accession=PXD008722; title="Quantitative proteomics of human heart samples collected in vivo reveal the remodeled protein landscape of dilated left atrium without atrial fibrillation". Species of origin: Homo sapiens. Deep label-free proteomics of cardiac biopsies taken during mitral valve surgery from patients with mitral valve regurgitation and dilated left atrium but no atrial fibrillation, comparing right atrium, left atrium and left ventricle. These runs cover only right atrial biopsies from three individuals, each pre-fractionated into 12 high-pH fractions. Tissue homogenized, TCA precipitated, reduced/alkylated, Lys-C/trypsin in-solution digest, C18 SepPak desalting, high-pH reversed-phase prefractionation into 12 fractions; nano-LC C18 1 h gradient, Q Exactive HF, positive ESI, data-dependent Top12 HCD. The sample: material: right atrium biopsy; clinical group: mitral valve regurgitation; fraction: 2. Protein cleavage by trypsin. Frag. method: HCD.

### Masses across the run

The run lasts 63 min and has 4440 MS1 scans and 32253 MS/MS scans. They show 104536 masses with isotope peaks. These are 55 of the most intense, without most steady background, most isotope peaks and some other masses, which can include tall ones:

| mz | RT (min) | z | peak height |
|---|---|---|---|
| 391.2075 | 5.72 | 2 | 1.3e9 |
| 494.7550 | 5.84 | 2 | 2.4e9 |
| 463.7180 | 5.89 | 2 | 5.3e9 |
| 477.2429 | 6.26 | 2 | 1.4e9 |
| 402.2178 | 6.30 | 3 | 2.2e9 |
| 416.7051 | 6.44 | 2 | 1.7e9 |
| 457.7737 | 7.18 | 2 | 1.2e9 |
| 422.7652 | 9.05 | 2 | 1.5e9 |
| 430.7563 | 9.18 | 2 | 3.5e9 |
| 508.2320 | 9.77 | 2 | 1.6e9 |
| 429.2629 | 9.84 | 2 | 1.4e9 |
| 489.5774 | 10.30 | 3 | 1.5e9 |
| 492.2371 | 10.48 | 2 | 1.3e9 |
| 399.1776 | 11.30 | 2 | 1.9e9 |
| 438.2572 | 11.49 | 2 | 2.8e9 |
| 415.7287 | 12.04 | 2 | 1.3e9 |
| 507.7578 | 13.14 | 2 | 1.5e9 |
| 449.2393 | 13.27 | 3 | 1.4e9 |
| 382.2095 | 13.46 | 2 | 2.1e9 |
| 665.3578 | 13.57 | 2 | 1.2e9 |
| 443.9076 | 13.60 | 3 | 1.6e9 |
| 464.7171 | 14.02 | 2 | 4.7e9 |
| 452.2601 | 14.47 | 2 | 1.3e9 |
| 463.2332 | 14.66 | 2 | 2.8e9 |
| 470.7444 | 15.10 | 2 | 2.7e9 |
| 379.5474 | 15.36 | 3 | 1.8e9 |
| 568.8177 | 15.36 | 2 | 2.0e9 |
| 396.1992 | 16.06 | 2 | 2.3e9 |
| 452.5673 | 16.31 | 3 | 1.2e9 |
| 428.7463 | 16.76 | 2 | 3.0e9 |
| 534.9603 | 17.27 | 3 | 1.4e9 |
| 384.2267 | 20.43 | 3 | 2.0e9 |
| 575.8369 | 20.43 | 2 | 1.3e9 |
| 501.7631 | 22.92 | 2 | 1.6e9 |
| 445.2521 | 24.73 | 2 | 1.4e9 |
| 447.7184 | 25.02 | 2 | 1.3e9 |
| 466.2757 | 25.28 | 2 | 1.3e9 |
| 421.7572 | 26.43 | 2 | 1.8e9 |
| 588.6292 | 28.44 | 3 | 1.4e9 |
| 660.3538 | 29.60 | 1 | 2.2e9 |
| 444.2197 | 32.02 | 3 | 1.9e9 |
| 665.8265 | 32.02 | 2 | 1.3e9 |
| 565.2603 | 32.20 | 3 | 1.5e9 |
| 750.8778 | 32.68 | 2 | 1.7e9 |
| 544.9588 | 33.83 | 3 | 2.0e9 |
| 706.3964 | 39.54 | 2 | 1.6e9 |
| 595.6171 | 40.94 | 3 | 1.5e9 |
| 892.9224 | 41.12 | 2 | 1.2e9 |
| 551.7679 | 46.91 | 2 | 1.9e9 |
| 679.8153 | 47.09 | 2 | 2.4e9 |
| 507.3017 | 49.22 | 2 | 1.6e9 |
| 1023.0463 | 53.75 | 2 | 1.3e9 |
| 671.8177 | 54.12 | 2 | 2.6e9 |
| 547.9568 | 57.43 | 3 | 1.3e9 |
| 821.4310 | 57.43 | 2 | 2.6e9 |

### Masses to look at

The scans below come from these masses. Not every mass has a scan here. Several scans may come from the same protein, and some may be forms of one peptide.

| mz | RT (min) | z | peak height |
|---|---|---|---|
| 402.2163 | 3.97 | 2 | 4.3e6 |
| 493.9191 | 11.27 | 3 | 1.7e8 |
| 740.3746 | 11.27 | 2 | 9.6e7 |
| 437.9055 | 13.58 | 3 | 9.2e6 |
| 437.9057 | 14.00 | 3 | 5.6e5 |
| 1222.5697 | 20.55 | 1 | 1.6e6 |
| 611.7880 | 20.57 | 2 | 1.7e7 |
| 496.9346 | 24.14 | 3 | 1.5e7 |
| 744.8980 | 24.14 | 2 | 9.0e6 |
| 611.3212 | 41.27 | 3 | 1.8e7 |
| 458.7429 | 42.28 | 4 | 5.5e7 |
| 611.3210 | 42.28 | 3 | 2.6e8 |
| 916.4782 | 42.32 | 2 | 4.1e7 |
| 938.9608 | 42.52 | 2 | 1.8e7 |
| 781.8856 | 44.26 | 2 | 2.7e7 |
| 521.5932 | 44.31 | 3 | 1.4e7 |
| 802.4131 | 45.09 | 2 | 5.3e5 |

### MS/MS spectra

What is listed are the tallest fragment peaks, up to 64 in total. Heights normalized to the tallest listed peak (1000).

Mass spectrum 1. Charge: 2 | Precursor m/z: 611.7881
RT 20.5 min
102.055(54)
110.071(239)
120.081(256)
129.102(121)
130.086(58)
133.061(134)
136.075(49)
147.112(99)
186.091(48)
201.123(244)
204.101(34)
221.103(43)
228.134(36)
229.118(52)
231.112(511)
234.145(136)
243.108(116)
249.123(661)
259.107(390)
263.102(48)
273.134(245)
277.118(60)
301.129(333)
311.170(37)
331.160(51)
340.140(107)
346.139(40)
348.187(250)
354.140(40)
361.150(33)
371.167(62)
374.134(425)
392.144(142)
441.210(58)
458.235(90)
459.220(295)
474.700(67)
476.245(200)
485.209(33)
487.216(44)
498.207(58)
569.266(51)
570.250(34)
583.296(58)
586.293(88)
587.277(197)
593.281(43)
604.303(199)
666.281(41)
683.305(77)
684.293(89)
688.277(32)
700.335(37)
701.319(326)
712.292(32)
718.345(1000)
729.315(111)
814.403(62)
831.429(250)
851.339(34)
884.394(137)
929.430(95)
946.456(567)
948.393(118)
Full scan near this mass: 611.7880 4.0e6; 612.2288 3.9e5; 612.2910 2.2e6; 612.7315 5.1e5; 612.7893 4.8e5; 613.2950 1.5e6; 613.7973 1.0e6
Labelled peaks: 147.11 y1, 234.15 y2, 348.19 y3, 476.25 y4, 604.30 y5, 718.35 y6, 831.43 y7, 946.46 y8, 277.12 b2, 392.14 b3, 129.10 y1-H2O, 130.09 y1-NH3, 331.16 y3-NH3, 458.24 y4-H2O, 459.22 y4-NH3, 586.29 y5-H2O, 587.28 y5-NH3, 700.34 y6-H2O, 701.32 y6-NH3, 814.40 y7-NH3, 929.43 y8-NH3, 259.11 b2-H2O, 374.13 b3-H2O, 487.22 b4-H2O, 729.32 b6-H2O, 102.06 a1, 249.12 a2, 201.12 int(DI-CO), 228.13 int(IN), 229.12 int(DI), 243.11 int(NQ), 263.10 int(FD), 371.17 int(NQQ), 485.21 int(NQQN), 120.08 imm(F)
Leading candidate: EFDINQQNSK 99%

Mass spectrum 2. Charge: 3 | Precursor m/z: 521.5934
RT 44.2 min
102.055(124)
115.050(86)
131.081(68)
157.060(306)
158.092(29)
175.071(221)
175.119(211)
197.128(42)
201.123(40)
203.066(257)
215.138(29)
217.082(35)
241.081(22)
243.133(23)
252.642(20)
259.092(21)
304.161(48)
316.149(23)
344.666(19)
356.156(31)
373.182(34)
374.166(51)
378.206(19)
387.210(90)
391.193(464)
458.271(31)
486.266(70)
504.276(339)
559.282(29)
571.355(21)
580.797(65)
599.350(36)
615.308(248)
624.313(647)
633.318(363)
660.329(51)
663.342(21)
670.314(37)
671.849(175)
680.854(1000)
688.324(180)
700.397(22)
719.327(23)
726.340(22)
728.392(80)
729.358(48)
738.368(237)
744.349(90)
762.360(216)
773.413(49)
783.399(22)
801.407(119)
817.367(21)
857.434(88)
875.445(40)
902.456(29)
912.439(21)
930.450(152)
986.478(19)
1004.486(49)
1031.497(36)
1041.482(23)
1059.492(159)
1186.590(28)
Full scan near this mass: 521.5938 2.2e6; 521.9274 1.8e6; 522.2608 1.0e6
Labelled peaks: 175.12 y1, 304.16 y2, 391.19 y3, 504.28 y4, 252.64 y4²⁺, 633.32 y5, 762.36 y6, 875.45 y7, 1004.49 y8, 580.80 y9²⁺, 624.31 y10²⁺, 680.85 y11²⁺, 738.37 y12²⁺, 203.07 b2, 316.15 b3, 559.28 b5, 688.32 b6, 344.67 b6²⁺, 801.41 b7, 930.45 b8, 1059.49 b9, 158.09 y1-NH3, 373.18 y3-H2O, 374.17 y3-NH3, 486.27 y4-H2O, 615.31 y5-H2O, 744.35 y6-H2O, 857.43 y7-H2O, 986.48 y8-H2O, 671.85 y11-H2O²⁺, 729.36 y12-H2O²⁺, 670.31 b6-H2O, 783.40 b7-H2O, 912.44 b8-H2O, 1041.48 b9-H2O, 175.07 a2, 660.33 a6, 773.41 a7, 902.46 a8, 1031.50 a9, 201.12 int(LS), 215.14 int(EL-CO), 217.08 int(SE), 241.08 int(EE-H2O), 243.13 int(EL), 259.09 int(EE), 102.06 imm(E)
Leading candidate: SDLSRELEEISER 99%

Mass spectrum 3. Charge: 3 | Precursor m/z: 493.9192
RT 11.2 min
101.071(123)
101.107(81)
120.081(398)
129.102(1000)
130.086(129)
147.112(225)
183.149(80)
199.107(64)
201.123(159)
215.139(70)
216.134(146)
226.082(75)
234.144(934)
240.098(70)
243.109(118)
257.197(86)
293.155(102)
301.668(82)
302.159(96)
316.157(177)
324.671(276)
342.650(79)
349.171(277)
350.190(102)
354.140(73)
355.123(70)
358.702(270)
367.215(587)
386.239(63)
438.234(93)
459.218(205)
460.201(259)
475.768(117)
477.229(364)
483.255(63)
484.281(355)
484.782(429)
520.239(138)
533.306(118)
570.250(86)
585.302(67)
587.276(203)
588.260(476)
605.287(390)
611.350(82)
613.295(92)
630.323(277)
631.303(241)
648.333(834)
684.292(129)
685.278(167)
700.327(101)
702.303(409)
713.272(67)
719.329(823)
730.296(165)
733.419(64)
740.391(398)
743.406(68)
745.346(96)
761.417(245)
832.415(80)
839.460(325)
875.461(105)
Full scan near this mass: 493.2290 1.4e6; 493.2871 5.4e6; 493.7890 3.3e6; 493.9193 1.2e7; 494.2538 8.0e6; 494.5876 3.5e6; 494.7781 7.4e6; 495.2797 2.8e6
Labelled peaks: 147.11 y1, 234.14 y2, 349.17 y3, 477.23 y4, 605.29 y5, 719.33 y6, 832.42 y7, 257.20 b2, 129.10 b2²⁺, 386.24 b3, 533.31 b4, 648.33 b5, 324.67 b5²⁺, 761.42 b6, 875.46 b7, 438.23 b7²⁺, 130.09 y1-NH3, 216.13 y2-H2O, 459.22 y4-H2O, 460.20 y4-NH3, 587.28 y5-H2O, 588.26 y5-NH3, 702.30 y6-NH3, 630.32 b5-H2O, 631.30 b5-NH3, 316.16 b5-NH3²⁺, 743.41 b6-H2O, 101.11 a1, 733.42 a6, 243.11 int(NQ), 520.24 int(KEFD), 101.07 imm(Q), 120.08 imm(F)
Leading candidate: KKEFDINQQN[Deamidated]SK 99%

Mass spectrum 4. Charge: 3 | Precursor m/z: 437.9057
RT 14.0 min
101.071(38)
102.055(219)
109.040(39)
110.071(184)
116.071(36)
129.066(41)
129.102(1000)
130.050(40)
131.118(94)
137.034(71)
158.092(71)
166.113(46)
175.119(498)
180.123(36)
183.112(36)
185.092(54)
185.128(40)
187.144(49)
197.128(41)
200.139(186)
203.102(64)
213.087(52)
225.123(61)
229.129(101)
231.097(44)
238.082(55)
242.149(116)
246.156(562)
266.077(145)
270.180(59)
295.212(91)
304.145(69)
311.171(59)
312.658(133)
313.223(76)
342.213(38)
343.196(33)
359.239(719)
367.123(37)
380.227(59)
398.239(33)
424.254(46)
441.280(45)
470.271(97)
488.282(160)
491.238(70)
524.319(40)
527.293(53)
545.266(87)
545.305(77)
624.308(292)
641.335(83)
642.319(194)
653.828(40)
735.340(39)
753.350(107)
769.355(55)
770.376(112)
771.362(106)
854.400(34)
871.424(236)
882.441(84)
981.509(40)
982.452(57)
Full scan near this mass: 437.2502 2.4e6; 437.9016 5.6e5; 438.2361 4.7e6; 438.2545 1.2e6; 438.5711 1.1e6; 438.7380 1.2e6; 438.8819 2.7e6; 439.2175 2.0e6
Labelled peaks: 175.12 y1, 246.16 y2, 359.24 y3, 180.12 y3²⁺, 488.28 y4, 545.31 y5, 770.38 y7, 871.42 y8, 200.14 b2, 313.22 b3, 441.28 b4, 158.09 y1-NH3, 229.13 y2-NH3, 342.21 y3-NH3, 470.27 y4-H2O, 527.29 y5-H2O, 641.34 y6-H2O, 642.32 y6-NH3, 753.35 y7-NH3, 854.40 y8-NH3, 982.45 y9-NH3, 491.24 y9-H2O²⁺, 183.11 b2-NH3, 295.21 b3-H2O, 424.25 b4-NH3, 524.32 b5-H2O, 185.09 int(TE[Dehydrated]-CO), 185.13 int(LA), 213.09 int(TE[Dehydrated]), 242.15 int(LQ), 343.20 int(LQT), 101.07 imm(Q), 102.06 imm(E)
Leading candidate: AKLQTE[Dehydrated]NGELAR 45%; AKLQTENGE[Dehydrated]LAR 20%; AKLQT[Dehydrated]ENGELAR 15%; something else 20%
The fragments leave the site open.

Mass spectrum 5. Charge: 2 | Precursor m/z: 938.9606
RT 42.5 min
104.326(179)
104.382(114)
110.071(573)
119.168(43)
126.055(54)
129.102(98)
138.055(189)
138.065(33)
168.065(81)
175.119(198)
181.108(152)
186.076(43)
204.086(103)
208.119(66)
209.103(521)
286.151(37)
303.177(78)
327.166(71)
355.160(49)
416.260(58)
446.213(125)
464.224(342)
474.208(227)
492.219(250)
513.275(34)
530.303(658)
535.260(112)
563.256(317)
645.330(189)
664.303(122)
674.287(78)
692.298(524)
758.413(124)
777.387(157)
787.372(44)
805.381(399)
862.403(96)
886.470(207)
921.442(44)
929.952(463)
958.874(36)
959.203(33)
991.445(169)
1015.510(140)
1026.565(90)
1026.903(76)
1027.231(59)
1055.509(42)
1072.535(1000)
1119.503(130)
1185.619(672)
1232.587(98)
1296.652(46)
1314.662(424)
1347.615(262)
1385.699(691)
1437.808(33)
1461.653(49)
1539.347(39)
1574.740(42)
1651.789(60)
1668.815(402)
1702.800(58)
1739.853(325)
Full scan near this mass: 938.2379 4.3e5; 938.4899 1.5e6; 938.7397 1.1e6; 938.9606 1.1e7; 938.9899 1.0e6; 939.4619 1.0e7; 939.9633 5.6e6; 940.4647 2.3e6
Labelled peaks: 175.12 y1, 303.18 y2, 416.26 y3, 530.30 y4, 645.33 y5, 758.41 y6, 886.47 y7, 1015.51 y8, 1072.54 y9, 1185.62 y10, 1314.66 y11, 1385.70 y12, 1668.82 y15, 1739.85 y16, 209.10 b2, 492.22 b5, 563.26 b6, 692.30 b7, 805.38 b8, 862.40 b9, 991.45 b10, 1119.50 b11, 1232.59 b12, 1347.62 b13, 1461.65 b14, 1574.74 b15, 1702.80 b16, 286.15 y2-NH3, 513.28 y4-NH3, 1055.51 y9-NH3, 1296.65 y11-H2O, 1651.79 y15-NH3, 474.21 b5-H2O, 674.29 b7-H2O, 787.37 b8-H2O, 181.11 a2, 464.22 a5, 535.26 a6, 664.30 a7, 777.39 a8, 929.95 precursor-H2O²⁺, 355.16 int(AD[Dehydrated]SV), 110.07 imm(H)
Leading candidate: HAD[Dehydrated]SVAELGEQIDNLQR 75%; HADS[Dehydrated]VAELGEQIDNLQR 10%
The fragments leave the site open.

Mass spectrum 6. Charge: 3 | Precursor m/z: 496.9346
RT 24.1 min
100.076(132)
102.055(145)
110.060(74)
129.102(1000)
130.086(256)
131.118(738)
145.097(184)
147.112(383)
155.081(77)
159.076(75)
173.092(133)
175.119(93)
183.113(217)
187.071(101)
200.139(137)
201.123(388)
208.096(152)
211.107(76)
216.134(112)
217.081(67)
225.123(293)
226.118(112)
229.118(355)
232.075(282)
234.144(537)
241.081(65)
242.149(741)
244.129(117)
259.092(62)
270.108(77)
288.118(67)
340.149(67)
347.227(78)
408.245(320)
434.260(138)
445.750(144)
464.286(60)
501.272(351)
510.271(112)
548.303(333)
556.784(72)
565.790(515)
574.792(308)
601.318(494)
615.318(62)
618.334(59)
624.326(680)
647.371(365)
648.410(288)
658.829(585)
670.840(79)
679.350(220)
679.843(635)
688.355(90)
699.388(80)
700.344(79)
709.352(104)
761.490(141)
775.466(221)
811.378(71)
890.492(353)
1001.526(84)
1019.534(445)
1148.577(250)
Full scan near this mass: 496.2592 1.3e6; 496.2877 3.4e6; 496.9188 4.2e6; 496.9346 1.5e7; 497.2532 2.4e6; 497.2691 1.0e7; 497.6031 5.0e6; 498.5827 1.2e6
Labelled peaks: 147.11 y1, 234.14 y2, 347.23 y3, 434.26 y4, 548.30 y5, 647.37 y6, 775.47 y7, 890.49 y8, 445.75 y8²⁺, 1019.53 y9, 510.27 y9²⁺, 1148.58 y10, 574.79 y10²⁺, 624.33 y11²⁺, 688.36 y12²⁺, 242.15 b2, 129.10 y1-H2O, 130.09 y1-NH3, 216.13 y2-H2O, 1001.53 y9-H2O, 565.79 y10-H2O²⁺, 615.32 y11-H2O²⁺, 679.35 y12-H2O²⁺, 679.84 y12-NH3²⁺, 225.12 b2-NH3, 183.11 int(SL-H2O), 201.12 int(SL), 211.11 int(VE-H2O), 229.12 int(VE), 241.08 int(EE-H2O), 244.13 int(DK), 259.09 int(EE), 102.06 imm(E)
Leading candidate: LQVEEDKVNSLSK 99%

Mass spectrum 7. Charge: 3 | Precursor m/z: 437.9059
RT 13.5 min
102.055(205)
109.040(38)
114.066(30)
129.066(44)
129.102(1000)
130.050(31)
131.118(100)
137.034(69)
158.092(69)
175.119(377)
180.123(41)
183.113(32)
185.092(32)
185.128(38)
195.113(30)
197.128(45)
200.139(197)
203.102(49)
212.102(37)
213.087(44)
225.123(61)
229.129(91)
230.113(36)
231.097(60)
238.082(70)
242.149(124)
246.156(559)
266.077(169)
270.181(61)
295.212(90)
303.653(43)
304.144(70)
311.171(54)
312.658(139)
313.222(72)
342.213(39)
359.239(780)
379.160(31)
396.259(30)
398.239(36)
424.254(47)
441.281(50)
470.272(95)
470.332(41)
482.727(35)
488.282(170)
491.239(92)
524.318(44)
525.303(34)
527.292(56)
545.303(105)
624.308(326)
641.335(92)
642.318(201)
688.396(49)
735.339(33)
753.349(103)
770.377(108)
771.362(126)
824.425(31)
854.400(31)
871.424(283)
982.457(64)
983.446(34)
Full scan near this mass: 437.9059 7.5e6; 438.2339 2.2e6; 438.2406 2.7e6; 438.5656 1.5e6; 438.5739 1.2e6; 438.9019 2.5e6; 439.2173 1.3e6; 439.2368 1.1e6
Labelled peaks: 175.12 y1, 246.16 y2, 359.24 y3, 180.12 y3²⁺, 488.28 y4, 545.30 y5, 770.38 y7, 871.42 y8, 200.14 b2, 313.22 b3, 441.28 b4, 824.43 b8, 158.09 y1-NH3, 229.13 y2-NH3, 342.21 y3-NH3, 470.27 y4-H2O, 527.29 y5-H2O, 641.34 y6-H2O, 642.32 y6-NH3, 753.35 y7-NH3, 854.40 y8-NH3, 982.46 y9-NH3, 491.24 y9-H2O²⁺, 183.11 b2-NH3, 295.21 b3-H2O, 424.25 b4-NH3, 524.32 b5-H2O, 525.30 b5-NH3, 185.09 int(TE[Dehydrated]-CO), 185.13 int(LA), 212.10 int(QT-H2O), 213.09 int(TE[Dehydrated]), 230.11 int(QT), 242.15 int(LQ), 102.06 imm(E)
Leading candidate: AKLQTE[Dehydrated]NGELAR 55%; AKLQTENGE[Dehydrated]LAR 10%; AKLQT[Dehydrated]ENGELAR 5%; something else 30%
The fragments leave the site open.

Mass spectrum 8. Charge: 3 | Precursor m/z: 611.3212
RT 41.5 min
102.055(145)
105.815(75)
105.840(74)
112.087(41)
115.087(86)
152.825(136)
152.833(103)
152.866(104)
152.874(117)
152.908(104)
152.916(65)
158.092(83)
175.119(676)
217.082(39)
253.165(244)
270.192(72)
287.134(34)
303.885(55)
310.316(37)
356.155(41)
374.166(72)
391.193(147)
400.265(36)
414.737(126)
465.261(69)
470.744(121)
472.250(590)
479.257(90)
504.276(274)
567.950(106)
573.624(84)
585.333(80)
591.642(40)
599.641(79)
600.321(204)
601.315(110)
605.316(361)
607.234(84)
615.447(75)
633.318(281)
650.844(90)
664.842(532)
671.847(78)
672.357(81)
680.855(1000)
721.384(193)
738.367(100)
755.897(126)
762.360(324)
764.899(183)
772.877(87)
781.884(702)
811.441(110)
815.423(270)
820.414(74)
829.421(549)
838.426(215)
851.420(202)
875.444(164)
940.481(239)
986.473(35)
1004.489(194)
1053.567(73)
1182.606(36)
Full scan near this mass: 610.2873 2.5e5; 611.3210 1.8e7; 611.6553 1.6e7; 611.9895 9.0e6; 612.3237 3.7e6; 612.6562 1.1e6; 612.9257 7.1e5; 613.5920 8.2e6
Compared with scan 2, the neutral mass is about 269.18 Da heavier. Recurring here: scan 2's y3, y4, y5, y6, y7, y8, y11²⁺ and y12²⁺. Moved by the same mass, divided by the ion's charge: that scan's b2 to 472.25 (b4 here), b3 to 585.33 (b5 here), b6²⁺ to 479.26 (b8²⁺ here).
Labelled peaks: 175.12 y1, 391.19 y3, 504.28 y4, 633.32 y5, 762.36 y6, 875.44 y7, 1004.49 y8, 680.86 y11²⁺, 738.37 y12²⁺, 781.88 y13²⁺, 573.62 y14³⁺, 270.19 b2, 472.25 b4, 585.33 b5, 414.74 b7²⁺, 479.26 b8²⁺, 600.32 b10²⁺, 664.84 b11²⁺, 721.38 b12²⁺, 764.90 b13²⁺, 829.42 b14²⁺, 158.09 y1-NH3, 287.13 y2-NH3, 374.17 y3-NH3, 986.47 y8-H2O, 671.85 y11-H2O²⁺, 772.88 y13-H2O²⁺, 851.42 y14-NH3²⁺, 253.17 b2-NH3, 811.44 b7-NH3, 940.48 b8-NH3, 470.74 b8-NH3²⁺, 1053.57 b9-NH3, 1182.61 b10-NH3, 755.90 b13-H2O²⁺, 820.41 b14-H2O²⁺, 605.32 precursor-H2O³⁺, 217.08 int(SE), 102.06 imm(E), 112.09 imm(R-NH3)
Leading candidate: LRSDLSRELEEISER 99%

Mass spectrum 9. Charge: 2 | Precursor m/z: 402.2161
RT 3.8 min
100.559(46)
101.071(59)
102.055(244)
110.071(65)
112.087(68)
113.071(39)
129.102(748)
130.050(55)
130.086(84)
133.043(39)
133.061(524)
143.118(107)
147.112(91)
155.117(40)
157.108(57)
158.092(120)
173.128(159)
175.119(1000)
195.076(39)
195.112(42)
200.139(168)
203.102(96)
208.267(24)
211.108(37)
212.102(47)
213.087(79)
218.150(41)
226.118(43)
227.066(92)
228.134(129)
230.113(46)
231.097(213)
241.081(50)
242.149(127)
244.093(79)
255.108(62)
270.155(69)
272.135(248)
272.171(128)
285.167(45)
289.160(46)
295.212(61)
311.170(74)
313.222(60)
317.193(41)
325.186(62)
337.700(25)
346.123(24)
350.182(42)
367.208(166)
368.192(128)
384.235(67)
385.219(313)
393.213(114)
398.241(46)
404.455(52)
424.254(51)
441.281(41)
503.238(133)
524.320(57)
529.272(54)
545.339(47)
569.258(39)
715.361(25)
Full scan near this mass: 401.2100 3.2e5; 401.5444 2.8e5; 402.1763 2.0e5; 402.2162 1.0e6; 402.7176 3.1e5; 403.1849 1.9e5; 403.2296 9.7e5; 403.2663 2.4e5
Labelled peaks: 133.06 y1, 200.14 b2, 313.22 b3, 441.28 b4, 244.09 y2-H2O, 346.12 y3-NH3, 715.36 y6-NH3, 295.21 b3-H2O, 424.25 b4-NH3, 524.32 b5-H2O, 393.21 precursor-H2O²⁺, 101.07 imm(Q), 102.06 imm(E)
Leading candidate: AKLQTEN 90%

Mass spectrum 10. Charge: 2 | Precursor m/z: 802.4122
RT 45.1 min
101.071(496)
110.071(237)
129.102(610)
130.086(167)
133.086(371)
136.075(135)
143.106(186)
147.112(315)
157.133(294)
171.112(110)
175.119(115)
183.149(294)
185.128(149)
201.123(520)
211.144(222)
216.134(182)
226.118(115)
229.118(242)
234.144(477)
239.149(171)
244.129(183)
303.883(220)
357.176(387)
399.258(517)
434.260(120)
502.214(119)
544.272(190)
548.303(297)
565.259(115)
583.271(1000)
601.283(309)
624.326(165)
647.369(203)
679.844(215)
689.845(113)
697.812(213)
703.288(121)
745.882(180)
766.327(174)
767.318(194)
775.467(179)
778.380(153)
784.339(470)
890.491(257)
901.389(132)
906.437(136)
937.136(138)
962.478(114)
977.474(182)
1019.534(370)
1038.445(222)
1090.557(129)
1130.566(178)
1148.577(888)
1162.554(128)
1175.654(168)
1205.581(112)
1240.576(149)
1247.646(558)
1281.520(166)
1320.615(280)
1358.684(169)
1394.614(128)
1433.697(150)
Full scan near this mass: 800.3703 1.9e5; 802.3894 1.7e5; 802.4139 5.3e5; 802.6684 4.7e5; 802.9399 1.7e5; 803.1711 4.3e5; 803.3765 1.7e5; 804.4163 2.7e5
Against scan 6, the neutral mass is about 115.03 Da heavier. The peaks in common include that scan's y4, y5, y6, y7, y8, y9, y10 and y11²⁺. Shifted by that mass: that scan's b2 to 357.18 (b3 here).
Labelled peaks: 147.11 y1, 234.14 y2, 434.26 y4, 548.30 y5, 647.37 y6, 775.47 y7, 890.49 y8, 1019.53 y9, 1148.58 y10, 1247.65 y11, 624.33 y11²⁺, 229.12 b2, 357.18 b3, 129.10 y1-H2O, 130.09 y1-NH3, 216.13 y2-H2O, 1130.57 y10-H2O, 1358.68 y12-NH3, 679.84 y12-NH3²⁺, 1240.58 b11-NH3, 201.12 a2, 502.21 int(EEDK), 101.07 imm(Q)
Leading candidate: DLQVEEDKVNSLSK 99%

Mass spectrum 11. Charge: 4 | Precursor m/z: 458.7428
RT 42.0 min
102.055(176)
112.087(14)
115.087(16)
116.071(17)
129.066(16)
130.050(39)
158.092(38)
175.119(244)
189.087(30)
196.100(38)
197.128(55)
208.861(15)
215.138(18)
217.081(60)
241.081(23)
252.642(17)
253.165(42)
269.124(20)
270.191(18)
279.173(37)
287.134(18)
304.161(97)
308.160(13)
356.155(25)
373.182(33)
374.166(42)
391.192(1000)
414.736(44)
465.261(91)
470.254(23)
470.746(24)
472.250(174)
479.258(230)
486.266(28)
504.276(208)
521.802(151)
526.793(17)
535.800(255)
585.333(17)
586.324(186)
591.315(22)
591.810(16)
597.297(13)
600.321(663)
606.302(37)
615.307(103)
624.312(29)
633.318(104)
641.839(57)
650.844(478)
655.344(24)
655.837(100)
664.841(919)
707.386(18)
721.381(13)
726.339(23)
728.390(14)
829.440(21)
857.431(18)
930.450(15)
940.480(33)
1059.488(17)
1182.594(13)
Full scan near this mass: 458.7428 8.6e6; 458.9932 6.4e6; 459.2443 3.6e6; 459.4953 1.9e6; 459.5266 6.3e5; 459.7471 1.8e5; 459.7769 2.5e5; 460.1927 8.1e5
The same neutral mass as scan 8, at another charge. Recurring here: scan 8's b8²⁺, b10²⁺, b11²⁺, b12²⁺, y1, y3, y4 and y5.
Labelled peaks: 175.12 y1, 304.16 y2, 391.19 y3, 196.10 y3²⁺, 504.28 y4, 252.64 y4²⁺, 633.32 y5, 624.31 y10²⁺, 270.19 b2, 472.25 b4, 585.33 b5, 414.74 b7²⁺, 479.26 b8²⁺, 535.80 b9²⁺, 600.32 b10²⁺, 664.84 b11²⁺, 721.38 b12²⁺, 158.09 y1-NH3, 287.13 y2-NH3, 373.18 y3-H2O, 374.17 y3-NH3, 486.27 y4-H2O, 615.31 y5-H2O, 308.16 y5-H2O²⁺, 857.43 y7-H2O, 253.17 b2-NH3, 655.34 b6-NH3, 940.48 b8-NH3, 470.25 b8-H2O²⁺, 470.75 b8-NH3²⁺, 526.79 b9-H2O²⁺, 591.32 b10-H2O²⁺, 591.81 b10-NH3²⁺, 655.84 b11-H2O²⁺, 189.09 int(SE-CO), 217.08 int(SE), 102.06 imm(E), 112.09 imm(R-NH3)
Leading candidate: LRSDLSRELEEISER 99%

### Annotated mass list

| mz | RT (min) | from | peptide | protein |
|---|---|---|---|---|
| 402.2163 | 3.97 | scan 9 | AKLQTEN | MYH6 (or a close relative) |
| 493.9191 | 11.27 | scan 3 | KKEFDINQQN[Deamidated]SK | MYH6 |
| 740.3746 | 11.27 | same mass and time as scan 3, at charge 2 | KKEFDINQQN[Deamidated]SK | MYH6 |
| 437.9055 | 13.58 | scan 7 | AKLQTE[Dehydrated]NGELAR (uncertain) | MYH6, if the peptide is right |
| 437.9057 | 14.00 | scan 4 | AKLQTE[Dehydrated]NGELAR (only a guess) | MYH6, if the peptide is right |
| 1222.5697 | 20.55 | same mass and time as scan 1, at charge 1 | EFDINQQNSK | MYH6 |
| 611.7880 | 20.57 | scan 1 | EFDINQQNSK | MYH6 |
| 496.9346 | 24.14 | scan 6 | LQVEEDKVNSLSK | MYH6 |
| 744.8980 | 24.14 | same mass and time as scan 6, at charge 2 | LQVEEDKVNSLSK | MYH6 |
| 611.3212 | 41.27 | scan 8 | LRSDLSRELEEISER | MYH6 (or a close relative) |
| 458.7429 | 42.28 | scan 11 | LRSDLSRELEEISER | MYH6 (or a close relative) |
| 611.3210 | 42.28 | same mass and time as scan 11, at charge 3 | LRSDLSRELEEISER | MYH6 (or a close relative) |
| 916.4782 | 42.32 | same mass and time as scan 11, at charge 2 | LRSDLSRELEEISER | MYH6 (or a close relative) |
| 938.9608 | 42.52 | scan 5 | HAD[Dehydrated]SVAELGEQIDNLQR (site uncertain) | MYH6 (or a close relative) |
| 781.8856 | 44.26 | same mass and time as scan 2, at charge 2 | SDLSRELEEISER | MYH6 (or a close relative) |
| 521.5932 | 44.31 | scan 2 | SDLSRELEEISER | MYH6 (or a close relative) |
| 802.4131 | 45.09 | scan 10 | DLQVEEDKVNSLSK | MYH6 |

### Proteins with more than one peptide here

- Scans 1, 2, 3, 5, 6, 8, 9, 10 and 11: 8 peptides of Myosin-6 (MYH6, P13533). These scans cover residues 1011-1024, 1084-1095, 1137-1151, 1198-1214 and 1280-1286 of its 1939 residues. 4 of the peptides could also come from a close relative. Scans 4 and 7 may belong here too.